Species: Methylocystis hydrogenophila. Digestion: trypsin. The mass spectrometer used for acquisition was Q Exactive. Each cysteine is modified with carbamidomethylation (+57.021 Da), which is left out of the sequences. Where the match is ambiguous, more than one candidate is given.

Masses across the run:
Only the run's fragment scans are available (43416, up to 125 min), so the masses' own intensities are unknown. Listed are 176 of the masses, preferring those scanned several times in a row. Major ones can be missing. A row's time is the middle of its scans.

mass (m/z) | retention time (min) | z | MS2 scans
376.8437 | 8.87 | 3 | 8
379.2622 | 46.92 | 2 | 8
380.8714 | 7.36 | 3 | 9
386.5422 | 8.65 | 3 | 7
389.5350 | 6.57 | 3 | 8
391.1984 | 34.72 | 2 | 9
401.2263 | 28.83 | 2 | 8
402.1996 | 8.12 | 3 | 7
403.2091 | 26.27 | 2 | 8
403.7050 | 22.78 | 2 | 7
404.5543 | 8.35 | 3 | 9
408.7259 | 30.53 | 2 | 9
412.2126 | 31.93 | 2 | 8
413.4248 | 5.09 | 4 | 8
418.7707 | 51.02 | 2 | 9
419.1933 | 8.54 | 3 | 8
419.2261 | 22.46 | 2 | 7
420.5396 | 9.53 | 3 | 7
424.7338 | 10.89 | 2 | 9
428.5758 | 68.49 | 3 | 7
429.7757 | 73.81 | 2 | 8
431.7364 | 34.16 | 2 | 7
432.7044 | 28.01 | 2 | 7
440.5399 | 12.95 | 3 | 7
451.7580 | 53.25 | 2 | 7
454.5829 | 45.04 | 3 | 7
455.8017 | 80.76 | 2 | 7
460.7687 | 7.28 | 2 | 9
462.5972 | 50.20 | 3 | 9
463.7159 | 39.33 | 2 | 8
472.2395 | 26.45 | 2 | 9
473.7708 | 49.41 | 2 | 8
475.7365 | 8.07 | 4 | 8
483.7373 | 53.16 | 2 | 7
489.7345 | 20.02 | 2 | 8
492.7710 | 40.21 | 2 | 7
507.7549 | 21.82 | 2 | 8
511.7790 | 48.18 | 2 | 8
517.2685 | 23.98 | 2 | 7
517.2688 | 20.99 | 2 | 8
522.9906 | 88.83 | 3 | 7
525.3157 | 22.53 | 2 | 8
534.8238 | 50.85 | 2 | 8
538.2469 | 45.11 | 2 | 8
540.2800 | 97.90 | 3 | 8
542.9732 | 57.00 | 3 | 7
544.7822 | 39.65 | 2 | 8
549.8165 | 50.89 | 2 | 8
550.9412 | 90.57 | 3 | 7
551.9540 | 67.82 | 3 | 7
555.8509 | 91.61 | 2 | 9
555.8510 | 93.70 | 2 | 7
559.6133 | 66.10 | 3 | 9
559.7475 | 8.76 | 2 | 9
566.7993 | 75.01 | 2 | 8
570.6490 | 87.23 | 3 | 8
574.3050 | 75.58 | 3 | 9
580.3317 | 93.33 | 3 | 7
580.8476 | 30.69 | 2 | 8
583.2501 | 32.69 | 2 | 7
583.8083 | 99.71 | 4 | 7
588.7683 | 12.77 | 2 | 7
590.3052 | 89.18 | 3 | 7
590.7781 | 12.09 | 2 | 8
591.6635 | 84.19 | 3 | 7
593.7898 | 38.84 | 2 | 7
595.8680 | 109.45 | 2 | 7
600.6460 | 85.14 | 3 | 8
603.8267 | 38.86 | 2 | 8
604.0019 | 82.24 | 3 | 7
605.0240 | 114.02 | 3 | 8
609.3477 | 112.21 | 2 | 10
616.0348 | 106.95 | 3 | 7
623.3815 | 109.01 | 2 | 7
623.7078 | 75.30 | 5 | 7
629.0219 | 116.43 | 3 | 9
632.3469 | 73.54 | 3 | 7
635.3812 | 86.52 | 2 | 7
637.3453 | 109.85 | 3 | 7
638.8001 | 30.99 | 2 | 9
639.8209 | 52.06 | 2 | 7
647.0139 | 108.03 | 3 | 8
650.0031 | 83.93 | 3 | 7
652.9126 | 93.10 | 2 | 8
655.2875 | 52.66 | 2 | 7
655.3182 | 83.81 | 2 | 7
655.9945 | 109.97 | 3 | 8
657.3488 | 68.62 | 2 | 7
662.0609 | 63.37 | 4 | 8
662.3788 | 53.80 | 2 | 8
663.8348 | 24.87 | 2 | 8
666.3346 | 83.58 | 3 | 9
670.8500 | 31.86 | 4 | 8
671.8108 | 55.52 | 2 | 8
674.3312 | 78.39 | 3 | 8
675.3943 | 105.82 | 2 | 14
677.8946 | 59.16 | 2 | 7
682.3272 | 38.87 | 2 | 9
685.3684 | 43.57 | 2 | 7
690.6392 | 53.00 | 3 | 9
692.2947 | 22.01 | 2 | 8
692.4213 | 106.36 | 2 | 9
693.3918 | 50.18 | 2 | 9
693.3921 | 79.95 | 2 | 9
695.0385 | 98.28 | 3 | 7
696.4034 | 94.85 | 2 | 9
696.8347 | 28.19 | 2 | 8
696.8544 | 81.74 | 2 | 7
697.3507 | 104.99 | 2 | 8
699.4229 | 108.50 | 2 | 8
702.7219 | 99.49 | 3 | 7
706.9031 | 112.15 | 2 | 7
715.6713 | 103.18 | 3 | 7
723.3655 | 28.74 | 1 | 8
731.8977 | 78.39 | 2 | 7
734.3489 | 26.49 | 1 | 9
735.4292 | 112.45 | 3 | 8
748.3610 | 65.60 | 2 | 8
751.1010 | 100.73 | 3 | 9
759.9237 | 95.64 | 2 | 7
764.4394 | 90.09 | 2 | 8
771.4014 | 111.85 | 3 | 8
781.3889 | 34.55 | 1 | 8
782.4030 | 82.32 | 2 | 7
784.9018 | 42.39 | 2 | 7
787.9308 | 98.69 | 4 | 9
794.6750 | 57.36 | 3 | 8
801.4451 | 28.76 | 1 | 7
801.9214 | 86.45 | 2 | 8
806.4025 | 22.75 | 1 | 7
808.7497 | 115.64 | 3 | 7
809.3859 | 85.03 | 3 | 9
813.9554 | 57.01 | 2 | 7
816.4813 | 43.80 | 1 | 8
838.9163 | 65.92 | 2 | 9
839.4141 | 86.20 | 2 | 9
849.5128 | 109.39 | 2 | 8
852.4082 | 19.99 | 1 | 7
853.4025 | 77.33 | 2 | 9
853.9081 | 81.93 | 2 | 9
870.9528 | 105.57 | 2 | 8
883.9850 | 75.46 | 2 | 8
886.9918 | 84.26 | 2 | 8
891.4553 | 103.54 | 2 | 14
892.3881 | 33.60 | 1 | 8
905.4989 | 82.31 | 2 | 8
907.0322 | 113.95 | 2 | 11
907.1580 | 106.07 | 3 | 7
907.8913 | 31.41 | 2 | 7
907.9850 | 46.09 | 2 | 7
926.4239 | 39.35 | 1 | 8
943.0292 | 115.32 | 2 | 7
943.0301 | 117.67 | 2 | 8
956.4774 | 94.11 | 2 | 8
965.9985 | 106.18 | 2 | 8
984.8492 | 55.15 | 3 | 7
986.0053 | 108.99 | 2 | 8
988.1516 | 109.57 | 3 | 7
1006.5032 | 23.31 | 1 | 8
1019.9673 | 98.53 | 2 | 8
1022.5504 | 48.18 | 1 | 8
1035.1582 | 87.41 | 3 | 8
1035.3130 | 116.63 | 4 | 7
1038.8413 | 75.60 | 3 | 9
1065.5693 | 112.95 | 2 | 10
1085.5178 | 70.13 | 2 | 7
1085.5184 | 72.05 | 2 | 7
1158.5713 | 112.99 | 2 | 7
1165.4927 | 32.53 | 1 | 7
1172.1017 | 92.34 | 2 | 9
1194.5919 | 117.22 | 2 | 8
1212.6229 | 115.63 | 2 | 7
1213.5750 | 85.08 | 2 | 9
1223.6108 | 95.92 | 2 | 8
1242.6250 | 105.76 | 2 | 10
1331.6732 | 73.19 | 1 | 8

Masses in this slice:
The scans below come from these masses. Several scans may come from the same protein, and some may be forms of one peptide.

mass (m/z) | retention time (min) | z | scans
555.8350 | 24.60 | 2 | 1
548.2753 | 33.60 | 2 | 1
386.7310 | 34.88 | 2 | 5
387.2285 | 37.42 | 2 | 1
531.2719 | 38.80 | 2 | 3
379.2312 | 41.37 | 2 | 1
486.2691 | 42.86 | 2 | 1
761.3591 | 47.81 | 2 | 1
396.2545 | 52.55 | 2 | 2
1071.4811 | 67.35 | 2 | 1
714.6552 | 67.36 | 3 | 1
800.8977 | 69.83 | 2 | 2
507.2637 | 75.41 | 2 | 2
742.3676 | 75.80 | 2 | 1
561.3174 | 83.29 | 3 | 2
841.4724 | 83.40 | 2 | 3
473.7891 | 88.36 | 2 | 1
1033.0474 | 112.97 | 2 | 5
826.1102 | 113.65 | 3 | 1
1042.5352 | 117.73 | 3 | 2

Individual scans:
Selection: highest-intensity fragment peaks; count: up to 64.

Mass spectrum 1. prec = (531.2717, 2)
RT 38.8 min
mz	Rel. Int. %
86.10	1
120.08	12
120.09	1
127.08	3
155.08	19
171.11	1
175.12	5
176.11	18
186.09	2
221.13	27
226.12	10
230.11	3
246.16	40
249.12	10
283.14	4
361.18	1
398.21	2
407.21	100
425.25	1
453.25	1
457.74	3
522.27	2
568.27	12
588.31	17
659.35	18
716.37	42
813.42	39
Explained peaks:
175.12 → y1 +R
246.16 → y2 +A
361.18 → y3 +D
588.31 → y6 +GGL
659.35 → y7 +A
716.37 → y8 +G
813.42 → y9 +P
407.21 → y9^2
457.74 → y10^2 +T
249.12 → b2 +FT
398.21 → y9-H2O^2
221.13 → a2
522.27 → p-H2O^2
155.08 → internal PG
171.11 → internal GL
226.12 → internal PGA
283.14 → internal PGAG
453.25 → internal PGAGGL
86.10 → imm(L/I)
120.08 → imm(F)
Candidate peptides: {"FTPGAGGLDAR": "firm"}
From: NADH-quinone oxidoreductase (F7D13_06380, A0ABX6EGH3, Methylocystis rosea)

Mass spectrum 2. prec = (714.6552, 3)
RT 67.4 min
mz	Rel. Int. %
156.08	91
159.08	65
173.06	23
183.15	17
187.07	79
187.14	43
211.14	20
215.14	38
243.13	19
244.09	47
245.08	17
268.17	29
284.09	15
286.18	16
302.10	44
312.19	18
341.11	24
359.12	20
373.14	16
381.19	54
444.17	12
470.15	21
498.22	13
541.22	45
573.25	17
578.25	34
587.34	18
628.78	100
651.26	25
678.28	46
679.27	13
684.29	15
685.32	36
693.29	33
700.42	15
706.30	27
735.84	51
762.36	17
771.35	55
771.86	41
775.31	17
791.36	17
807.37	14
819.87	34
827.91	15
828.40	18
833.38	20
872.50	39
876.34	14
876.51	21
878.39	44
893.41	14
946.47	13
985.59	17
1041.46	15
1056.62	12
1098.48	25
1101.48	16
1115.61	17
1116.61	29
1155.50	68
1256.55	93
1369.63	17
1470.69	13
Explained peaks:
156.08 → y1 +H
381.19 → y3 +PQ
541.22 → y4 +C
678.28 → y5 +H
791.36 → y6 +L
878.39 → y7 +S
1041.46 → y8 +Y
1098.48 → y9 +G
1155.50 → y10 +G
578.25 → y10^2
1256.55 → y11 +T
628.78 → y11^2
1369.63 → y12 +I
685.32 → y12^2
1470.69 → y13 +T
735.84 → y13^2
827.91 → y15^2 +LA
187.07 → b2 +GE
244.09 → b3 +G
359.12 → b4 +D
762.36 → y14-H2O^2
341.11 → b4-H2O
470.15 → b5-H2O
159.08 → a2
173.06 → internal GD
187.14 → internal TI-CO
215.14 → internal TI
243.13 → internal EL
245.08 → internal DE
268.17 → internal LAT-H2O
284.09 → internal EGD-H2O
286.18 → internal LAT
302.10 → internal EGD
498.22 → internal SLHC
828.40 → y15^2 isotope
Candidate peptides: {"GEGDELATITGGYSLHCPQH": "firm"}
From: DUF1707 domain-containing protein (F7D13_16295, A0ABX6EKZ5, Methylocystis rosea)

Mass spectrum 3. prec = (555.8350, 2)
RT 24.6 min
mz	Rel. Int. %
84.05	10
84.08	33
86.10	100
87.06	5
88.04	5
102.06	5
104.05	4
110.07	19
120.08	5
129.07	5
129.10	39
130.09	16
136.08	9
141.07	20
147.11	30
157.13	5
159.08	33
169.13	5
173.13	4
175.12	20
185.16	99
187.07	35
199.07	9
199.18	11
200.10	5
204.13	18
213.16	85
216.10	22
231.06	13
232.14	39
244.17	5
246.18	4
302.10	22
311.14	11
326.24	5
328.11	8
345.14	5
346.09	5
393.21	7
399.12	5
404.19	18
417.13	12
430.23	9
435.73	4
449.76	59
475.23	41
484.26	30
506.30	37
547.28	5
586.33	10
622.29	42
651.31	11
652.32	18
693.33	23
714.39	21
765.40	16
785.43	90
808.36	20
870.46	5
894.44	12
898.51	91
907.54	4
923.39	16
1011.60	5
Explained peaks:
147.11 → y1 +K
204.13 → y2 +G
430.23 → y4 +PE
586.33 → y5 +R
714.39 → y6 +Q
785.43 → y7 +A
393.21 → y7^2
898.51 → y8 +I
449.76 → y8^2
1011.60 → y9 +L
506.30 → y9^2
213.16 → b2 +VL
326.24 → b3 +I
907.54 → b8
129.10 → y1-H2O
130.09 → y1-NH3
185.16 → a2
200.10 → internal AQ
84.05 → imm(E-H2O)
84.08 → imm(K-NH3)
86.10 → imm(L/I)
102.06 → imm(E)
Candidate peptides: {"VLIAQRPEGK": "firm"}
From: 8-oxo-dGTP diphosphatase (LMG27198_11650, A0A9W6GSC0, Methylocystis echinoides)
Another precursor seems to contribute: ADDDAFAGDGR, 2+, precursor 555.23. Ions: y1 175.12, b2 187.07, y2 232.14, b3 302.10, y4 404.19, b4 417.13, y5 475.23, y6 622.29, y7 693.33, y8 808.36, y9 923.39

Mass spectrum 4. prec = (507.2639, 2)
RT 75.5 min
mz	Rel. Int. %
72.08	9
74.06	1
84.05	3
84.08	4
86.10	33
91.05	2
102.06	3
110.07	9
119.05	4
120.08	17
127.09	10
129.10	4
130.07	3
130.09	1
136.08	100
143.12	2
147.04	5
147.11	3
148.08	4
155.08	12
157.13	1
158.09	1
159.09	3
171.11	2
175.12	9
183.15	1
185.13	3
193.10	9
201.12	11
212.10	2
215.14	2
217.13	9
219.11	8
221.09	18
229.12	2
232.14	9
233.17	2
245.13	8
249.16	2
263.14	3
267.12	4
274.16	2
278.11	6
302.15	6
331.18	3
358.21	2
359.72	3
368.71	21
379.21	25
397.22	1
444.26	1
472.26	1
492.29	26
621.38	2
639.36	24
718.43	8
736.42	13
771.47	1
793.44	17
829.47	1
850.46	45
Explained peaks: none
Candidate peptides: not identified

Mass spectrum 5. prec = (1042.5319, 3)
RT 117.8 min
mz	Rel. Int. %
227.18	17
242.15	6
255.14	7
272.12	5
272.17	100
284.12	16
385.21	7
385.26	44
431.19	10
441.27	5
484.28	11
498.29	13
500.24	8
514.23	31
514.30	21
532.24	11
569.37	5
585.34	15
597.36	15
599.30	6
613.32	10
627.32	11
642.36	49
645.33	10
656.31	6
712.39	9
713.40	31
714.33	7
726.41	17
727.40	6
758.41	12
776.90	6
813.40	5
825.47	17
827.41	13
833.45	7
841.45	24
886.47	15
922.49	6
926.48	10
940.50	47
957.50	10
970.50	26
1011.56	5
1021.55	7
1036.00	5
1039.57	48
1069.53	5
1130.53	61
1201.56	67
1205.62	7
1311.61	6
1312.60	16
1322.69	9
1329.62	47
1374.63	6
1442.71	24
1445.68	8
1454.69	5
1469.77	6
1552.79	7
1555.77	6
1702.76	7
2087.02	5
Explained peaks: none
Candidate peptides: not identified

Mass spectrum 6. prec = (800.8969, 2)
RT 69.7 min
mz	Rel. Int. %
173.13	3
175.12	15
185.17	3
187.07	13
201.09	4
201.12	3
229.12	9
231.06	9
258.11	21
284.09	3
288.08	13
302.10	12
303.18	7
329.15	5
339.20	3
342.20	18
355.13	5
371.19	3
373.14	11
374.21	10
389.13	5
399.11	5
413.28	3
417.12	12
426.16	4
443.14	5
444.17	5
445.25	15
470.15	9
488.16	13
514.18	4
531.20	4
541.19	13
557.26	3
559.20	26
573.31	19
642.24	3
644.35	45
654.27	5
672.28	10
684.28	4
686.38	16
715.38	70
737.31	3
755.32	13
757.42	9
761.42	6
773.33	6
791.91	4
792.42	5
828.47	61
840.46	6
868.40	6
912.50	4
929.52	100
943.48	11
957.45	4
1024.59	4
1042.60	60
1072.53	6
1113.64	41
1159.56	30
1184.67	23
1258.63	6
Explained peaks:
175.12 → y1 +R
303.18 → y2 +Q
374.21 → y3 +A
445.25 → y4 +A
573.31 → y5 +Q
644.35 → y6 +A
715.38 → y7 +A
828.47 → y8 +L
929.52 → y9 +T
1042.60 → y10 +L
1113.64 → y11 +A
1184.67 → y12 +A
231.06 → b2 +DD
288.08 → b3 +G
417.12 → b4 +E
488.16 → b5 +A
559.20 → b6 +A
672.28 → b7 +L
773.33 → b8 +T
957.45 → b10 +LA
1024.59 → y10-H2O
399.11 → b4-H2O
470.15 → b5-H2O
541.19 → b6-H2O
654.27 → b7-H2O
755.32 → b8-H2O
868.40 → b9-H2O
389.13 → a4
531.20 → a6
187.07 → internal GE
201.09 → internal EA
258.11 → internal GEA
302.10 → internal DGE
329.15 → internal GEAA
373.14 → internal DGEA
Candidate peptides: {"DDGEAALTLAAQAAQR": "firm"}
From: NADH-quinone oxidoreductase (F7D13_06380, A0ABX6EGH3, Methylocystis rosea)
Another precursor seems to contribute: LDLVSEDAAPTELAR, 2+, precursor 800.41. Ions: b2 229.12, b3 342.20, y6 686.38, y7 757.42, y9 943.48, y10 1072.53, y11 1159.56, y12 1258.63

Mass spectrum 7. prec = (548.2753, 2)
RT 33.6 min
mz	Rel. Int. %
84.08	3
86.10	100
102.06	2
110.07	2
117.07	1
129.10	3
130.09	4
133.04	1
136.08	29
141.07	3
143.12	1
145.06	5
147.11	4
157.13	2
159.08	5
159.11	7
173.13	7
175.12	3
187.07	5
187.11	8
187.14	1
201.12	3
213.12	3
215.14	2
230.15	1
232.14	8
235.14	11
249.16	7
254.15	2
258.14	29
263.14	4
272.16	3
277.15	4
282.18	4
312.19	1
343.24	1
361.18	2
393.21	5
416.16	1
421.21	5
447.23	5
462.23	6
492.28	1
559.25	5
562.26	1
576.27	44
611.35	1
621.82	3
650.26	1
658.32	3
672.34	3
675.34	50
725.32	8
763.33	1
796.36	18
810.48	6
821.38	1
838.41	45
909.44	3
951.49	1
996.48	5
Explained peaks:
175.12 → y1 +R
232.14 → y2 +G
361.18 → y3 +E
462.23 → y4 +T
576.27 → y5 +N
675.34 → y6 +V
838.41 → y7 +Y
951.49 → y8 +L
145.06 → b2 +SG
258.14 → b3 +L
421.21 → b4 +Y
559.25 → y5-NH3
658.32 → y6-NH3
821.38 → y7-NH3
117.07 → a2
230.15 → a3
393.21 → a4
159.08 → internal EG-CO
187.07 → internal EG
235.14 → internal YV-CO
249.16 → internal LY-CO
263.14 → internal YV
277.15 → internal LY
86.10 → imm(L/I)
102.06 → imm(E)
136.08 → imm(Y)
Candidate peptides: {"SGLYVNTEGR": "firm"}
From: NADH-quinone oxidoreductase (F7D13_06380, A0ABX6EGH3, Methylocystis rosea)

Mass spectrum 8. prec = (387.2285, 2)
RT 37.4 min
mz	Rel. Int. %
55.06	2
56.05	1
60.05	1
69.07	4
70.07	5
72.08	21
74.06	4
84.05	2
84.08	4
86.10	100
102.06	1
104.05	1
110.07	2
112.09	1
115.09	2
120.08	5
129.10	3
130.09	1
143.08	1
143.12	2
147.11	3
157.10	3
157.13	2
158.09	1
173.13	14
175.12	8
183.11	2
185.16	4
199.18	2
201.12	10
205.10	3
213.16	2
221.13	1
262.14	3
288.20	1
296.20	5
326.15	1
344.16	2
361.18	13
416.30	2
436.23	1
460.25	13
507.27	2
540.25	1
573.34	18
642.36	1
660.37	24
Explained peaks:
175.12 → y1 +R
361.18 → y3 +GE
460.25 → y4 +V
573.34 → y5 +L
660.37 → y6 +S
201.12 → b2 +IS
158.09 → y1-NH3
344.16 → y3-NH3
642.36 → y6-H2O
183.11 → b2-H2O
296.20 → b3-H2O
173.13 → a2
129.10 → internal VG-CO
157.10 → internal VG
185.16 → internal LV-CO
213.16 → internal LV
60.05 → imm(S)
72.08 → imm(V)
84.05 → imm(E-H2O)
86.10 → imm(L/I)
102.06 → imm(E)
112.09 → imm(R-NH3)
Candidate peptides: {"ISLVGER": "firm"}
From: NADH-quinone oxidoreductase (F7D13_06380, A0ABX6EGH3, Methylocystis rosea)

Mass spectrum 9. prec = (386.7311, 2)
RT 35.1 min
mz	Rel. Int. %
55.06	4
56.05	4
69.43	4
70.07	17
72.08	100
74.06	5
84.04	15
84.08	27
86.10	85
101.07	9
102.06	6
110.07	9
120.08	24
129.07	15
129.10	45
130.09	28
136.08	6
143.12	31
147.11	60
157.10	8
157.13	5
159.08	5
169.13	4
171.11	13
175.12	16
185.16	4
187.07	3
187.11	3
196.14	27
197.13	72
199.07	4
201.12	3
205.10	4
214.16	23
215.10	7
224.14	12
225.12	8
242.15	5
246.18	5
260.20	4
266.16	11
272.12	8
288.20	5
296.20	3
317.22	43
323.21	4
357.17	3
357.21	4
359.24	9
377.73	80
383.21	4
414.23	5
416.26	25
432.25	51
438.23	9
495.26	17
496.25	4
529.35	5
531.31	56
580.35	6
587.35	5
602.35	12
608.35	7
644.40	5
Explained peaks:
147.11 → y1 +K
260.20 → y2 +L
317.22 → y3 +G
432.25 → y4 +D
531.31 → y5 +V
266.16 → y5^2
644.40 → y6 +I
242.15 → b2 +QI
129.10 → y1-H2O
130.09 → y1-NH3
414.23 → y4-H2O
224.14 → b2-H2O
225.12 → b2-NH3
323.21 → b3-H2O
438.23 → b4-H2O
495.26 → b5-H2O
101.07 → a1
214.16 → a2
377.73 → p-H2O^2
143.12 → internal GL-CO
171.11 → internal GL
187.11 → internal VD-CO
215.10 → internal VD
272.12 → internal VDG
72.08 → imm(V)
84.04 → imm(Q-NH3)
84.08 → imm(K-NH3)
86.10 → imm(L/I)
Candidate peptides: {"QIVDGLK": "firm"}
From: NADH-quinone oxidoreductase (F7D13_06380, A0ABX6EGH3, Methylocystis rosea)

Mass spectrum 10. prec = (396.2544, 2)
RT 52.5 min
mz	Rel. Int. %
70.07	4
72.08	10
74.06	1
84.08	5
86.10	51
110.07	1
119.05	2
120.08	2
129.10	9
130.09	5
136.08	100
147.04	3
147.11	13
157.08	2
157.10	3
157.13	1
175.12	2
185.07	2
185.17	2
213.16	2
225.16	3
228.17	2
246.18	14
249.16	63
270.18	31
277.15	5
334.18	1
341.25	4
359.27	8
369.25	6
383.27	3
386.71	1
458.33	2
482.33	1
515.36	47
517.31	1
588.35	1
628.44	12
Explained peaks:
147.11 → y1 +K
246.18 → y2 +V
359.27 → y3 +L
458.33 → y4 +V
515.36 → y5 +G
628.44 → y6 +I
277.15 → b2 +YI
334.18 → b3 +G
129.10 → y1-H2O
130.09 → y1-NH3
228.17 → y2-H2O
341.25 → y3-H2O
249.16 → a2
157.10 → internal GV
185.17 → internal VL-CO
213.16 → internal VL
270.18 → internal IGV
369.25 → internal GVLV
383.27 → internal IGVL
72.08 → imm(V)
84.08 → imm(K-NH3)
86.10 → imm(L/I)
136.08 → imm(Y)
Candidate peptides: {"YIGVLVK": "firm"}
From: NADH-quinone oxidoreductase (F7D13_06380, A0ABX6EGH3, Methylocystis rosea)

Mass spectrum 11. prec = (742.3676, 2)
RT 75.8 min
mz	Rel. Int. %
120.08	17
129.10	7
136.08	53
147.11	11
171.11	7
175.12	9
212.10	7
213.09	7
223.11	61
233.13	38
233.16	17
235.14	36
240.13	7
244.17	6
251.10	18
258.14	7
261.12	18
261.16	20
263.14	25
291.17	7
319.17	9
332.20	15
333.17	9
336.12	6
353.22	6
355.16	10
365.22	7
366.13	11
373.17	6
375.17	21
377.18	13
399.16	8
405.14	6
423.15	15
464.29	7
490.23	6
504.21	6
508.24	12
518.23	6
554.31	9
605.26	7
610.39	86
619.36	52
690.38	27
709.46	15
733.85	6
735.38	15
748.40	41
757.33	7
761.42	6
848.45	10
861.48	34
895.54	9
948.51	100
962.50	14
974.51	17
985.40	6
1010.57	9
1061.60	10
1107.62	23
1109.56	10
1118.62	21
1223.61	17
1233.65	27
Explained peaks: none
Candidate peptides: unknown
Seems to contain ions of: YVNPDWVPPAVVK, 2+, precursor 742.40. Ions: y1 147.11, b2 263.14, b3 377.18, y6 610.39, y7 709.46, y8 895.54, y9 1010.57, y10 1107.62

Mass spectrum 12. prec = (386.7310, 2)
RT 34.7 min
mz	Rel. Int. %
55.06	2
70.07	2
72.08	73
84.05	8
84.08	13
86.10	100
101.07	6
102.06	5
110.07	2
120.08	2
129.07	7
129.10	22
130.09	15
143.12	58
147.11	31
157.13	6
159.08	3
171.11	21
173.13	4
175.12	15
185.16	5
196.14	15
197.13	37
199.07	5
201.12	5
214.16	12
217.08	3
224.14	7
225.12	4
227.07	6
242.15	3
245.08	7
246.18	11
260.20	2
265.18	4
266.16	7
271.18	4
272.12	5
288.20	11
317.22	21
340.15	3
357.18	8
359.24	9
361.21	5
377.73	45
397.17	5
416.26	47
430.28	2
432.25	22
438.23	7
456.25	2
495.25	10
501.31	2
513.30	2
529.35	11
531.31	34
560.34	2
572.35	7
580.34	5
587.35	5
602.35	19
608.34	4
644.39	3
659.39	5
Same precursor as scan 9 and at about the same time. Shared peaks include that scan's b2, y1, y2, y3, y4, y5 and y5^2.
Explained peaks:
147.11 → y1 +K
260.20 → y2 +L
317.22 → y3 +G
432.25 → y4 +D
531.31 → y5 +V
266.16 → y5^2
242.15 → b2 +QI
456.25 → b4 +VD
129.10 → y1-H2O
130.09 → y1-NH3
513.30 → y5-H2O
224.14 → b2-H2O
225.12 → b2-NH3
438.23 → b4-H2O
495.25 → b5-H2O
608.34 → b6-H2O
101.07 → a1
214.16 → a2
377.73 → p-H2O^2
143.12 → internal GL-CO
171.11 → internal GL
272.12 → internal VDG
72.08 → imm(V)
84.05 → imm(Q-NH3)
84.08 → imm(K-NH3)
86.10 → imm(L/I)
Candidate peptides: {"QIVDGLK": "firm"}
From: NADH-quinone oxidoreductase (F7D13_06380, A0ABX6EGH3, Methylocystis rosea)

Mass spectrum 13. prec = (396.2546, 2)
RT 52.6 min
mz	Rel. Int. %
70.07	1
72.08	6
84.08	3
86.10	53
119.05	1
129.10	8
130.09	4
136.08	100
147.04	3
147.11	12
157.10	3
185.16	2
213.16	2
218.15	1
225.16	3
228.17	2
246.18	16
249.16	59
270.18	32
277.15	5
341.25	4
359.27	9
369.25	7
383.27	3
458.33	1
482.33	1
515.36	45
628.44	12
The same precursor as scan 10 and at about the same time. Recurring here: that scan's b2, y1, y2, y3, y4, y5 and y6.
Explained peaks:
147.11 → y1 +K
246.18 → y2 +V
359.27 → y3 +L
458.33 → y4 +V
515.36 → y5 +G
628.44 → y6 +I
277.15 → b2 +YI
129.10 → y1-H2O
130.09 → y1-NH3
228.17 → y2-H2O
341.25 → y3-H2O
249.16 → a2
157.10 → internal GV
185.16 → internal VL-CO
213.16 → internal VL
270.18 → internal IGV
369.25 → internal GVLV
383.27 → internal IGVL
72.08 → imm(V)
84.08 → imm(K-NH3)
86.10 → imm(L/I)
136.08 → imm(Y)
Candidate peptides: {"YIGVLVK": "firm"}
From: NADH-quinone oxidoreductase (F7D13_06380, A0ABX6EGH3, Methylocystis rosea)

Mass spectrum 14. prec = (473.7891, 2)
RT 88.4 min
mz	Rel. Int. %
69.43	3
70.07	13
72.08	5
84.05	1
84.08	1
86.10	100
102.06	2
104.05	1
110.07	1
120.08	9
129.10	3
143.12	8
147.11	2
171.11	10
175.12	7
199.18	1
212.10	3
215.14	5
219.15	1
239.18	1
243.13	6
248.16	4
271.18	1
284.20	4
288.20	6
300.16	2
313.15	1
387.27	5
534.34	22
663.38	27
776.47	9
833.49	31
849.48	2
Explained peaks: none
Candidate peptides: unassigned

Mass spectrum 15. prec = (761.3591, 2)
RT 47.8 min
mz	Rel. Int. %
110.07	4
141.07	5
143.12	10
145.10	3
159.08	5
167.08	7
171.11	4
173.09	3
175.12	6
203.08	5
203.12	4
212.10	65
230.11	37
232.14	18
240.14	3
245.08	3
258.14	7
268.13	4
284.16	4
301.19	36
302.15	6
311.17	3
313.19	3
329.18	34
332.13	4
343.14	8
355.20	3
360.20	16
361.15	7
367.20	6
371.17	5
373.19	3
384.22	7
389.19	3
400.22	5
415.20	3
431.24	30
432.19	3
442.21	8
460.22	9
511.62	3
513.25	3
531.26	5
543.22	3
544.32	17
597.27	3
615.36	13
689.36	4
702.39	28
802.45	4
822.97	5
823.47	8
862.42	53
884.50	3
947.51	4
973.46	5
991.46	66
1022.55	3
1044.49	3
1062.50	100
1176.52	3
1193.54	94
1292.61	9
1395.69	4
Explained peaks:
175.12 → y1 +R
232.14 → y2 +G
360.20 → y3 +Q
431.24 → y4 +A
544.32 → y5 +L
615.36 → y6 +A
702.39 → y7 +S
862.42 → y8 +C
991.46 → y9 +E
1062.50 → y10 +A
1193.54 → y11 +M
597.27 → y11^2
1292.61 → y12 +V
159.08 → b2 +AS
230.11 → b3 +A
329.18 → b4 +V
460.22 → b5 +M
531.26 → b6 +A
973.46 → y9-H2O
1044.49 → y10-H2O
1176.52 → y11-NH3
141.07 → b2-H2O
212.10 → b3-H2O
311.17 → b4-H2O
442.21 → b5-H2O
513.25 → b6-H2O
301.19 → a4
143.12 → internal AV-CO
171.11 → internal AV
203.08 → internal MA
240.14 → internal SAV-H2O
258.14 → internal SAV
302.15 → internal AVM
313.19 → internal LAQ
332.13 → internal MAE
373.19 → internal AVMA
384.22 → internal ALAQ
389.19 → internal SAVM
432.19 → internal CSAL
Candidate peptides: {"ASAVMAECSALAQGR": "firm"}
From: NADH-quinone oxidoreductase (F7D13_06380, A0ABX6EGH3, Methylocystis rosea)

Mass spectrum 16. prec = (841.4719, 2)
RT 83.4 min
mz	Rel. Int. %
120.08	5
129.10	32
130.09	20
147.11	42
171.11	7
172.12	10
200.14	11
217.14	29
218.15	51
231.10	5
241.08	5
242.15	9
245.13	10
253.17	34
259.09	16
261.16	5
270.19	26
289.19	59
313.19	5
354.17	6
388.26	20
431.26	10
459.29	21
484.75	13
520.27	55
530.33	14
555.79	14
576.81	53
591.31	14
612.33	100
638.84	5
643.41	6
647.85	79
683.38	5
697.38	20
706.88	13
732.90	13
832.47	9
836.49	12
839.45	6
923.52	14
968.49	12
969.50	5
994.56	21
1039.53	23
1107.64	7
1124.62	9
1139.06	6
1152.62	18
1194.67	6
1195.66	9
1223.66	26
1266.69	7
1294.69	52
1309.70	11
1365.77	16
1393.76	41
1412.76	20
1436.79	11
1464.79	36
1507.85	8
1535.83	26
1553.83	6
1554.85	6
Explained peaks:
147.11 → y1 +K
218.15 → y2 +A
289.19 → y3 +A
388.26 → y4 +V
459.29 → y5 +A
530.33 → y6 +A
643.41 → y7 +L
1412.76 → y14
706.88 → y14^2
270.19 → b2 +LR
839.45 → b7
968.49 → b8 +E
484.75 → b8^2
1039.53 → b9 +A
520.27 → b9^2
1152.62 → b10 +L
576.81 → b10^2
1223.66 → b11 +A
612.33 → b11^2
1294.69 → b12 +A
647.85 → b12^2
1393.76 → b13 +V
697.38 → b13^2
1464.79 → b14 +A
732.90 → b14^2
1535.83 → b15 +A
129.10 → y1-H2O
130.09 → y1-NH3
200.14 → y2-H2O
253.17 → b2-NH3
638.84 → b12-H2O^2
1124.62 → a10
1195.66 → a11
1266.69 → a12
1365.77 → a13
1436.79 → a14
832.47 → p-H2O^2
171.11 → internal AV
242.15 → internal AAV
313.19 → internal AAVA
Candidate peptides: {"LRPASWQEALAAVAAK": "firm"}
From: a variant or close relative of NADH-quinone oxidoreductase (F7D13_06380, A0ABX6EGH3, Methylocystis rosea)

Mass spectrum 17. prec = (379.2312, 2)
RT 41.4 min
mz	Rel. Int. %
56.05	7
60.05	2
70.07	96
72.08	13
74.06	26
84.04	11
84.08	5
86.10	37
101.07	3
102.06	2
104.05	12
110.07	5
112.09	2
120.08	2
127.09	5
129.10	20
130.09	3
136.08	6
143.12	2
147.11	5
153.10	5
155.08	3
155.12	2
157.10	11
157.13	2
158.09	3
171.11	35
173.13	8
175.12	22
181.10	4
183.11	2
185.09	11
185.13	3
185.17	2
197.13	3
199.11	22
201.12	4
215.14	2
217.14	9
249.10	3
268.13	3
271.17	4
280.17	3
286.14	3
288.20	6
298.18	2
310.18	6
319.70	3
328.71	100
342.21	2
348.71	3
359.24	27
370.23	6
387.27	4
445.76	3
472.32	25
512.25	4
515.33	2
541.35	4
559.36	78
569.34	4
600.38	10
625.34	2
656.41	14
Explained peaks:
175.12 → y1 +R
288.20 → y2 +L
359.24 → y3 +A
472.32 → y4 +L
559.36 → y5 +S
656.41 → y6 +P
328.71 → y6^2
199.11 → b2 +TP
286.14 → b3 +S
158.09 → y1-NH3
271.17 → y2-NH3
342.21 → y3-NH3
541.35 → y5-H2O
319.70 → y6-H2O^2
181.10 → b2-H2O
268.13 → b3-H2O
74.06 → a1
171.11 → a2
370.23 → p-H2O^2
157.10 → internal PS-CO
157.13 → internal LA-CO
173.13 → internal SL-CO
183.11 → internal SL-H2O
185.09 → internal PS
185.13 → internal LA
201.12 → internal SL
280.17 → internal PSL-H2O
298.18 → internal PSL
60.05 → imm(S)
70.07 → imm(P)
86.10 → imm(L/I)
112.09 → imm(R-NH3)
Candidate peptides: {"TPSLALR": "firm"}
From: 3'(2'),5'-bisphosphate nucleotidase CysQ (F7D13_01960, A0ABX6EQK8, Methylocystis rosea)

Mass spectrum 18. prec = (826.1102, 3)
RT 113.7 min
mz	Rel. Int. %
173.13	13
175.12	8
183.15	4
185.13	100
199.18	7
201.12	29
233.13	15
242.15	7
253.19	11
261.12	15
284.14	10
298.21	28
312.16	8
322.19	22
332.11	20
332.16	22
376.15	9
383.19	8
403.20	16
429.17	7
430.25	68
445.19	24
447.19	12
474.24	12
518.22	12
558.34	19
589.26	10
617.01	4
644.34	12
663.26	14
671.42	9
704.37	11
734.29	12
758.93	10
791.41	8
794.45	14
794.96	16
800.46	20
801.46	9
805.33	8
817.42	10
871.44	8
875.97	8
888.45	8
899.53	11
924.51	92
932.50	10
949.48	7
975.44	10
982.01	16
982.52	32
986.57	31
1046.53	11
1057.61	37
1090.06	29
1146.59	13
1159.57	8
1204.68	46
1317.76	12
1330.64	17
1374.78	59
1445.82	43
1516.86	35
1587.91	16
Explained peaks:
430.25 → y3 +PWK
558.34 → y4 +K
671.42 → y5 +L
800.46 → y6 +E
899.53 → y7 +V
986.57 → y8 +S
1057.61 → y9 +A
1204.68 → y10 +F
1317.76 → y11 +L
1374.78 → y12 +G
1445.82 → y13 +A
1516.86 → y14 +A
758.93 → y14^2
1587.91 → y15 +A
794.45 → y15^2
875.97 → y16^2 +Y
924.51 → y17^2 +P
982.01 → y18^2 +D
1046.53 → y19^2 +E
1090.06 → y20^2 +S
1146.59 → y21^2 +L
185.13 → b2 +AL
298.21 → b3 +L
1159.57 → b12
173.13 → internal LS-CO
201.12 → internal LS
233.13 → internal PY-CO
242.15 → internal AGL
261.12 → internal PY
284.14 → internal PW
332.11 → internal SED
332.16 → internal PYA
376.15 → internal DPY
403.20 → internal PYAA
429.17 → internal SEDP
445.19 → internal LSED
447.19 → internal DPYA
474.24 → internal PYAAA
794.96 → y15^2 isotope
982.52 → y18^2 isotope
Candidate peptides: {"ALLSEDPYAAAGLFASVELKPWK": "firm"}
From: YciI family protein (EHO51_01770, A0A3G8M3R9, Methylocystis rosea)

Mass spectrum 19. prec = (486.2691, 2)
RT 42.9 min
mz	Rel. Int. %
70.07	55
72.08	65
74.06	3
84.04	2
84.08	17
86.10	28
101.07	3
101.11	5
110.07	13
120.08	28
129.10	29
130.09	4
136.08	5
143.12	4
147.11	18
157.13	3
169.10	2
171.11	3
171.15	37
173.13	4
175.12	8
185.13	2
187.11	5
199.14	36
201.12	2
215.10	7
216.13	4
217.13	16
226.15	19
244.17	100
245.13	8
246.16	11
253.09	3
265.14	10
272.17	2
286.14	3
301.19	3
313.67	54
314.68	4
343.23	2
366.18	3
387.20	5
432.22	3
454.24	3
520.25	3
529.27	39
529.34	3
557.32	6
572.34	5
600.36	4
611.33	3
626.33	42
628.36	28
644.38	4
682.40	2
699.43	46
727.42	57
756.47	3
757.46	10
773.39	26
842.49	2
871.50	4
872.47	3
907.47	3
Explained peaks:
175.12 → y1 +R
246.16 → y2 +A
432.22 → y4 +GE
529.27 → y5 +P
265.14 → y5^2
626.33 → y6 +P
313.67 → y6^2
773.39 → y7 +F
387.20 → y7^2
199.14 → b2 +VV
171.15 → a2
217.13 → internal FP-CO
245.13 → internal FP
70.07 → imm(P)
72.08 → imm(V)
84.04 → imm(E-H2O)
120.08 → imm(F)
Candidate peptides: {"VVFPPGEAR": "firm"}
From: NADH-quinone oxidoreductase (F7D13_06380, A0ABX6EGH3, Methylocystis rosea)

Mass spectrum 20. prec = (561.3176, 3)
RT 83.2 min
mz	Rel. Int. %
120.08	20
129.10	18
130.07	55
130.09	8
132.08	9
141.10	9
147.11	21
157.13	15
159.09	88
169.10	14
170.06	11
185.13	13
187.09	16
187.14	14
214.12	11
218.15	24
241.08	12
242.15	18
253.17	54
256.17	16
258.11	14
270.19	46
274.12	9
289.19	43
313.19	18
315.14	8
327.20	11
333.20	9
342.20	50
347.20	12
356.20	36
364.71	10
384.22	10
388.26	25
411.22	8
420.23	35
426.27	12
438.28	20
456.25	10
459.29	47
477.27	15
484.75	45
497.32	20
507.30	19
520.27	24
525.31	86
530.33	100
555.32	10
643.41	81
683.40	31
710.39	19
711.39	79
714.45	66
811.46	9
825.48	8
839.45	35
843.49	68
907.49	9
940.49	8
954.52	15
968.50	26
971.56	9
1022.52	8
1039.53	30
Same neutral mass as scan 16, in a different charge state and at about the same time. The peaks in common include scan 16's b9^2, y1, y2, y3, y4, y5, y6 and y7.
Explained peaks:
147.11 → y1 +K
218.15 → y2 +A
289.19 → y3 +A
388.26 → y4 +V
459.29 → y5 +A
530.33 → y6 +A
643.41 → y7 +L
714.45 → y8 +A
843.49 → y9 +E
971.56 → y10 +Q
270.19 → b2 +LR
438.28 → b4 +PA
525.31 → b5 +S
711.39 → b6 +W
356.20 → b6^2
839.45 → b7 +Q
420.23 → b7^2
968.50 → b8 +E
484.75 → b8^2
1039.53 → b9 +A
520.27 → b9^2
129.10 → y1-H2O
130.09 → y1-NH3
825.48 → y9-H2O
954.52 → y10-NH3
477.27 → y10-H2O^2
253.17 → b2-NH3
507.30 → b5-H2O
347.20 → b6-H2O^2
411.22 → b7-H2O^2
683.40 → a6
811.46 → a7
555.32 → p-H2O^3
141.10 → internal PA-CO
157.13 → internal AL-CO
169.10 → internal PA
185.13 → internal AL
242.15 → internal AAV
256.17 → internal ALA
258.11 → internal QE
274.12 → internal SW
313.19 → internal AAVA
315.14 → internal WQ
327.20 → internal ALAA
159.09 → imm(W)
Candidate peptides: {"LRPASWQEALAAVAAK": "firm"}
From: a variant or close relative of NADH-quinone oxidoreductase (F7D13_06380, A0ABX6EGH3, Methylocystis rosea)

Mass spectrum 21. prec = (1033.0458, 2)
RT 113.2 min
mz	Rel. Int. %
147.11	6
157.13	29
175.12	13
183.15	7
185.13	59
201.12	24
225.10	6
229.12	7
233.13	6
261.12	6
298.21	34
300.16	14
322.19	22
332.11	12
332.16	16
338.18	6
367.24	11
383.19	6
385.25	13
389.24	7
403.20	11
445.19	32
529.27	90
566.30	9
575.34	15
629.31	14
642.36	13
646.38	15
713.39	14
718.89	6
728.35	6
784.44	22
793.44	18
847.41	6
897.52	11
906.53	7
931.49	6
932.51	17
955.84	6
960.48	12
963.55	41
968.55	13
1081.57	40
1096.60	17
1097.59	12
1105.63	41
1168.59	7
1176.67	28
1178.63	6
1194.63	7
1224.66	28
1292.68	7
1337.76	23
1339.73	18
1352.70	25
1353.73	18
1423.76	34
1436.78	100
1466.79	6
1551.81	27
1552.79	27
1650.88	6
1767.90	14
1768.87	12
Relative to scan 18, this peptide measures about 411.23 Da lighter. Recurring here: scan 18's b2 and b3. Moved by the same mass: that scan's y4 to 147.11 (y1 here), y6 to 389.24 (y3 here), y8 to 575.34 (y5 here), y9 to 646.38 (y6 here), y10 to 793.44 (y7 here).
Explained peaks:
147.11 → y1 +K
389.24 → y3 +EL
575.34 → y5 +SV
646.38 → y6 +A
793.44 → y7 +F
906.53 → y8 +L
963.55 → y9 +G
1105.63 → y11 +AA
1176.67 → y12 +A
1339.73 → y13 +Y
1436.78 → y14 +P
718.89 → y14^2
1551.81 → y15 +D
1767.90 → y17 +SE
185.13 → b2 +AL
298.21 → b3 +L
385.25 → b4 +S
629.31 → b6 +ED
960.48 → b9 +PYA
367.24 → b4-H2O
157.13 → a2
201.12 → internal LS
229.12 → internal VE
233.13 → internal PY-CO
261.12 → internal PY
332.11 → internal SED
332.16 → internal PYA
403.20 → internal PYAA
445.19 → internal LSED
Candidate peptides: {"ALLSEDPYAAAGLFASVELK": "firm"}
From: YciI family protein (EHO51_01770, A0A3G8M3R9, Methylocystis rosea)

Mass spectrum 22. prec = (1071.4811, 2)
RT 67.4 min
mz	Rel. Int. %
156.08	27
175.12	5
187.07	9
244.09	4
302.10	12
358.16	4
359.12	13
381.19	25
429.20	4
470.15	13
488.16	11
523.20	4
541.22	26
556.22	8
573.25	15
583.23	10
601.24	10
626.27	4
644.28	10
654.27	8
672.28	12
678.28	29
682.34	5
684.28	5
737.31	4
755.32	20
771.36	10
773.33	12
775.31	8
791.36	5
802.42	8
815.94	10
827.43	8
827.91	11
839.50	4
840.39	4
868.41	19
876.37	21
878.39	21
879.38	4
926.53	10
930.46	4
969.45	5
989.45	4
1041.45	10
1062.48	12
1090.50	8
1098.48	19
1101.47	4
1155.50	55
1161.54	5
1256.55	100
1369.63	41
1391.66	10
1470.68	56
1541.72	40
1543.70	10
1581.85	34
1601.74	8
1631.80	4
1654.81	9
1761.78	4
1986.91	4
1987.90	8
The same neutral mass as scan 2, at another charge and at about the same time. Recurring here: that scan's y7, y8, y9, y10, y11, y12, y13 and y15^2.
Explained peaks:
156.08 → y1 +H
381.19 → y3 +PQ
541.22 → y4 +C
678.28 → y5 +H
791.36 → y6 +L
878.39 → y7 +S
1041.45 → y8 +Y
1098.48 → y9 +G
1155.50 → y10 +G
1256.55 → y11 +T
1369.63 → y12 +I
1470.68 → y13 +T
1541.72 → y14 +A
771.36 → y14^2
1654.81 → y15 +L
827.91 → y15^2
187.07 → b2 +GE
244.09 → b3 +G
359.12 → b4 +D
488.16 → b5 +E
601.24 → b6 +L
672.28 → b7 +A
773.33 → b8 +T
1601.74 → b16
1761.78 → b17 +C
470.15 → b5-H2O
583.23 → b6-H2O
654.27 → b7-H2O
755.32 → b8-H2O
868.41 → b9-H2O
969.45 → b10-H2O
573.25 → a6
1062.48 → p-H2O^2
302.10 → internal EGD
358.16 → internal DEL
Candidate peptides: {"GEGDELATITGGYSLHCPQH": "firm"}
From: DUF1707 domain-containing protein (F7D13_16295, A0ABX6EKZ5, Methylocystis rosea)

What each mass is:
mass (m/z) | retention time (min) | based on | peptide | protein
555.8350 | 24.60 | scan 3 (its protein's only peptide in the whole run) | VLIAQRPEGK | 8-oxo-dGTP diphosphatase (A0A9W6GSC0) (rests on one peptide)
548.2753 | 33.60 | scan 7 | SGLYVNTEGR | NADH-quinone oxidoreductase (A0ABX6EGH3)
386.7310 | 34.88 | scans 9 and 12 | QIVDGLK | NADH-quinone oxidoreductase (A0ABX6EGH3)
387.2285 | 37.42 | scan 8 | ISLVGER | NADH-quinone oxidoreductase (A0ABX6EGH3)
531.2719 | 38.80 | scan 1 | FTPGAGGLDAR | NADH-quinone oxidoreductase (A0ABX6EGH3)
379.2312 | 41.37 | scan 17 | TPSLALR | 3'(2'),5'-bisphosphate nucleotidase CysQ (A0ABX6EQK8)
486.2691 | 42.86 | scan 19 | VVFPPGEAR | NADH-quinone oxidoreductase (A0ABX6EGH3)
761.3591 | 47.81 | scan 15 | ASAVMAECSALAQGR | NADH-quinone oxidoreductase (A0ABX6EGH3)
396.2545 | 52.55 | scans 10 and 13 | YIGVLVK | NADH-quinone oxidoreductase (A0ABX6EGH3)
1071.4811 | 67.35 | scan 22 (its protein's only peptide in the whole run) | GEGDELATITGGYSLHCPQH | DUF1707 domain-containing protein (A0ABX6EKZ5) (rests on one peptide)
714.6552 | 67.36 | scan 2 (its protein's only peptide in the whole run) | GEGDELATITGGYSLHCPQH | DUF1707 domain-containing protein (A0ABX6EKZ5) (rests on one peptide)
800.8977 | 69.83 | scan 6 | DDGEAALTLAAQAAQR | NADH-quinone oxidoreductase (A0ABX6EGH3)
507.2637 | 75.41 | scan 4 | unlabelled | -
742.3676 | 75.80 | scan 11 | unlabelled | -
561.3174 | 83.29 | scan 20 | LRPASWQEALAAVAAK | a variant or close relative of NADH-quinone oxidoreductase (A0ABX6EGH3)
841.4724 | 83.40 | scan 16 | LRPASWQEALAAVAAK | a variant or close relative of NADH-quinone oxidoreductase (A0ABX6EGH3)
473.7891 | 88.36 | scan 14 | unlabelled | -
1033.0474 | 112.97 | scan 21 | ALLSEDPYAAAGLFASVELK | YciI family protein (A0A3G8M3R9)
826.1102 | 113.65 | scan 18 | ALLSEDPYAAAGLFASVELKPWK | YciI family protein (A0A3G8M3R9)
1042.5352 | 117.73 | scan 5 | unlabelled | -

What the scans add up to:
- Scans 1, 6, 7, 8, 9, 10, 12, 13, 15, 16, 19 and 20: 9 peptides of NADH-quinone oxidoreductase (F7D13_06380, A0ABX6EGH3, Methylocystis rosea) or of its close relatives.
- Scans 18 and 21: 2 peptides of YciI family protein (EHO51_01770, A0A3G8M3R9, Methylocystis rosea). These scans cover residues 64-86 of its 93 residues.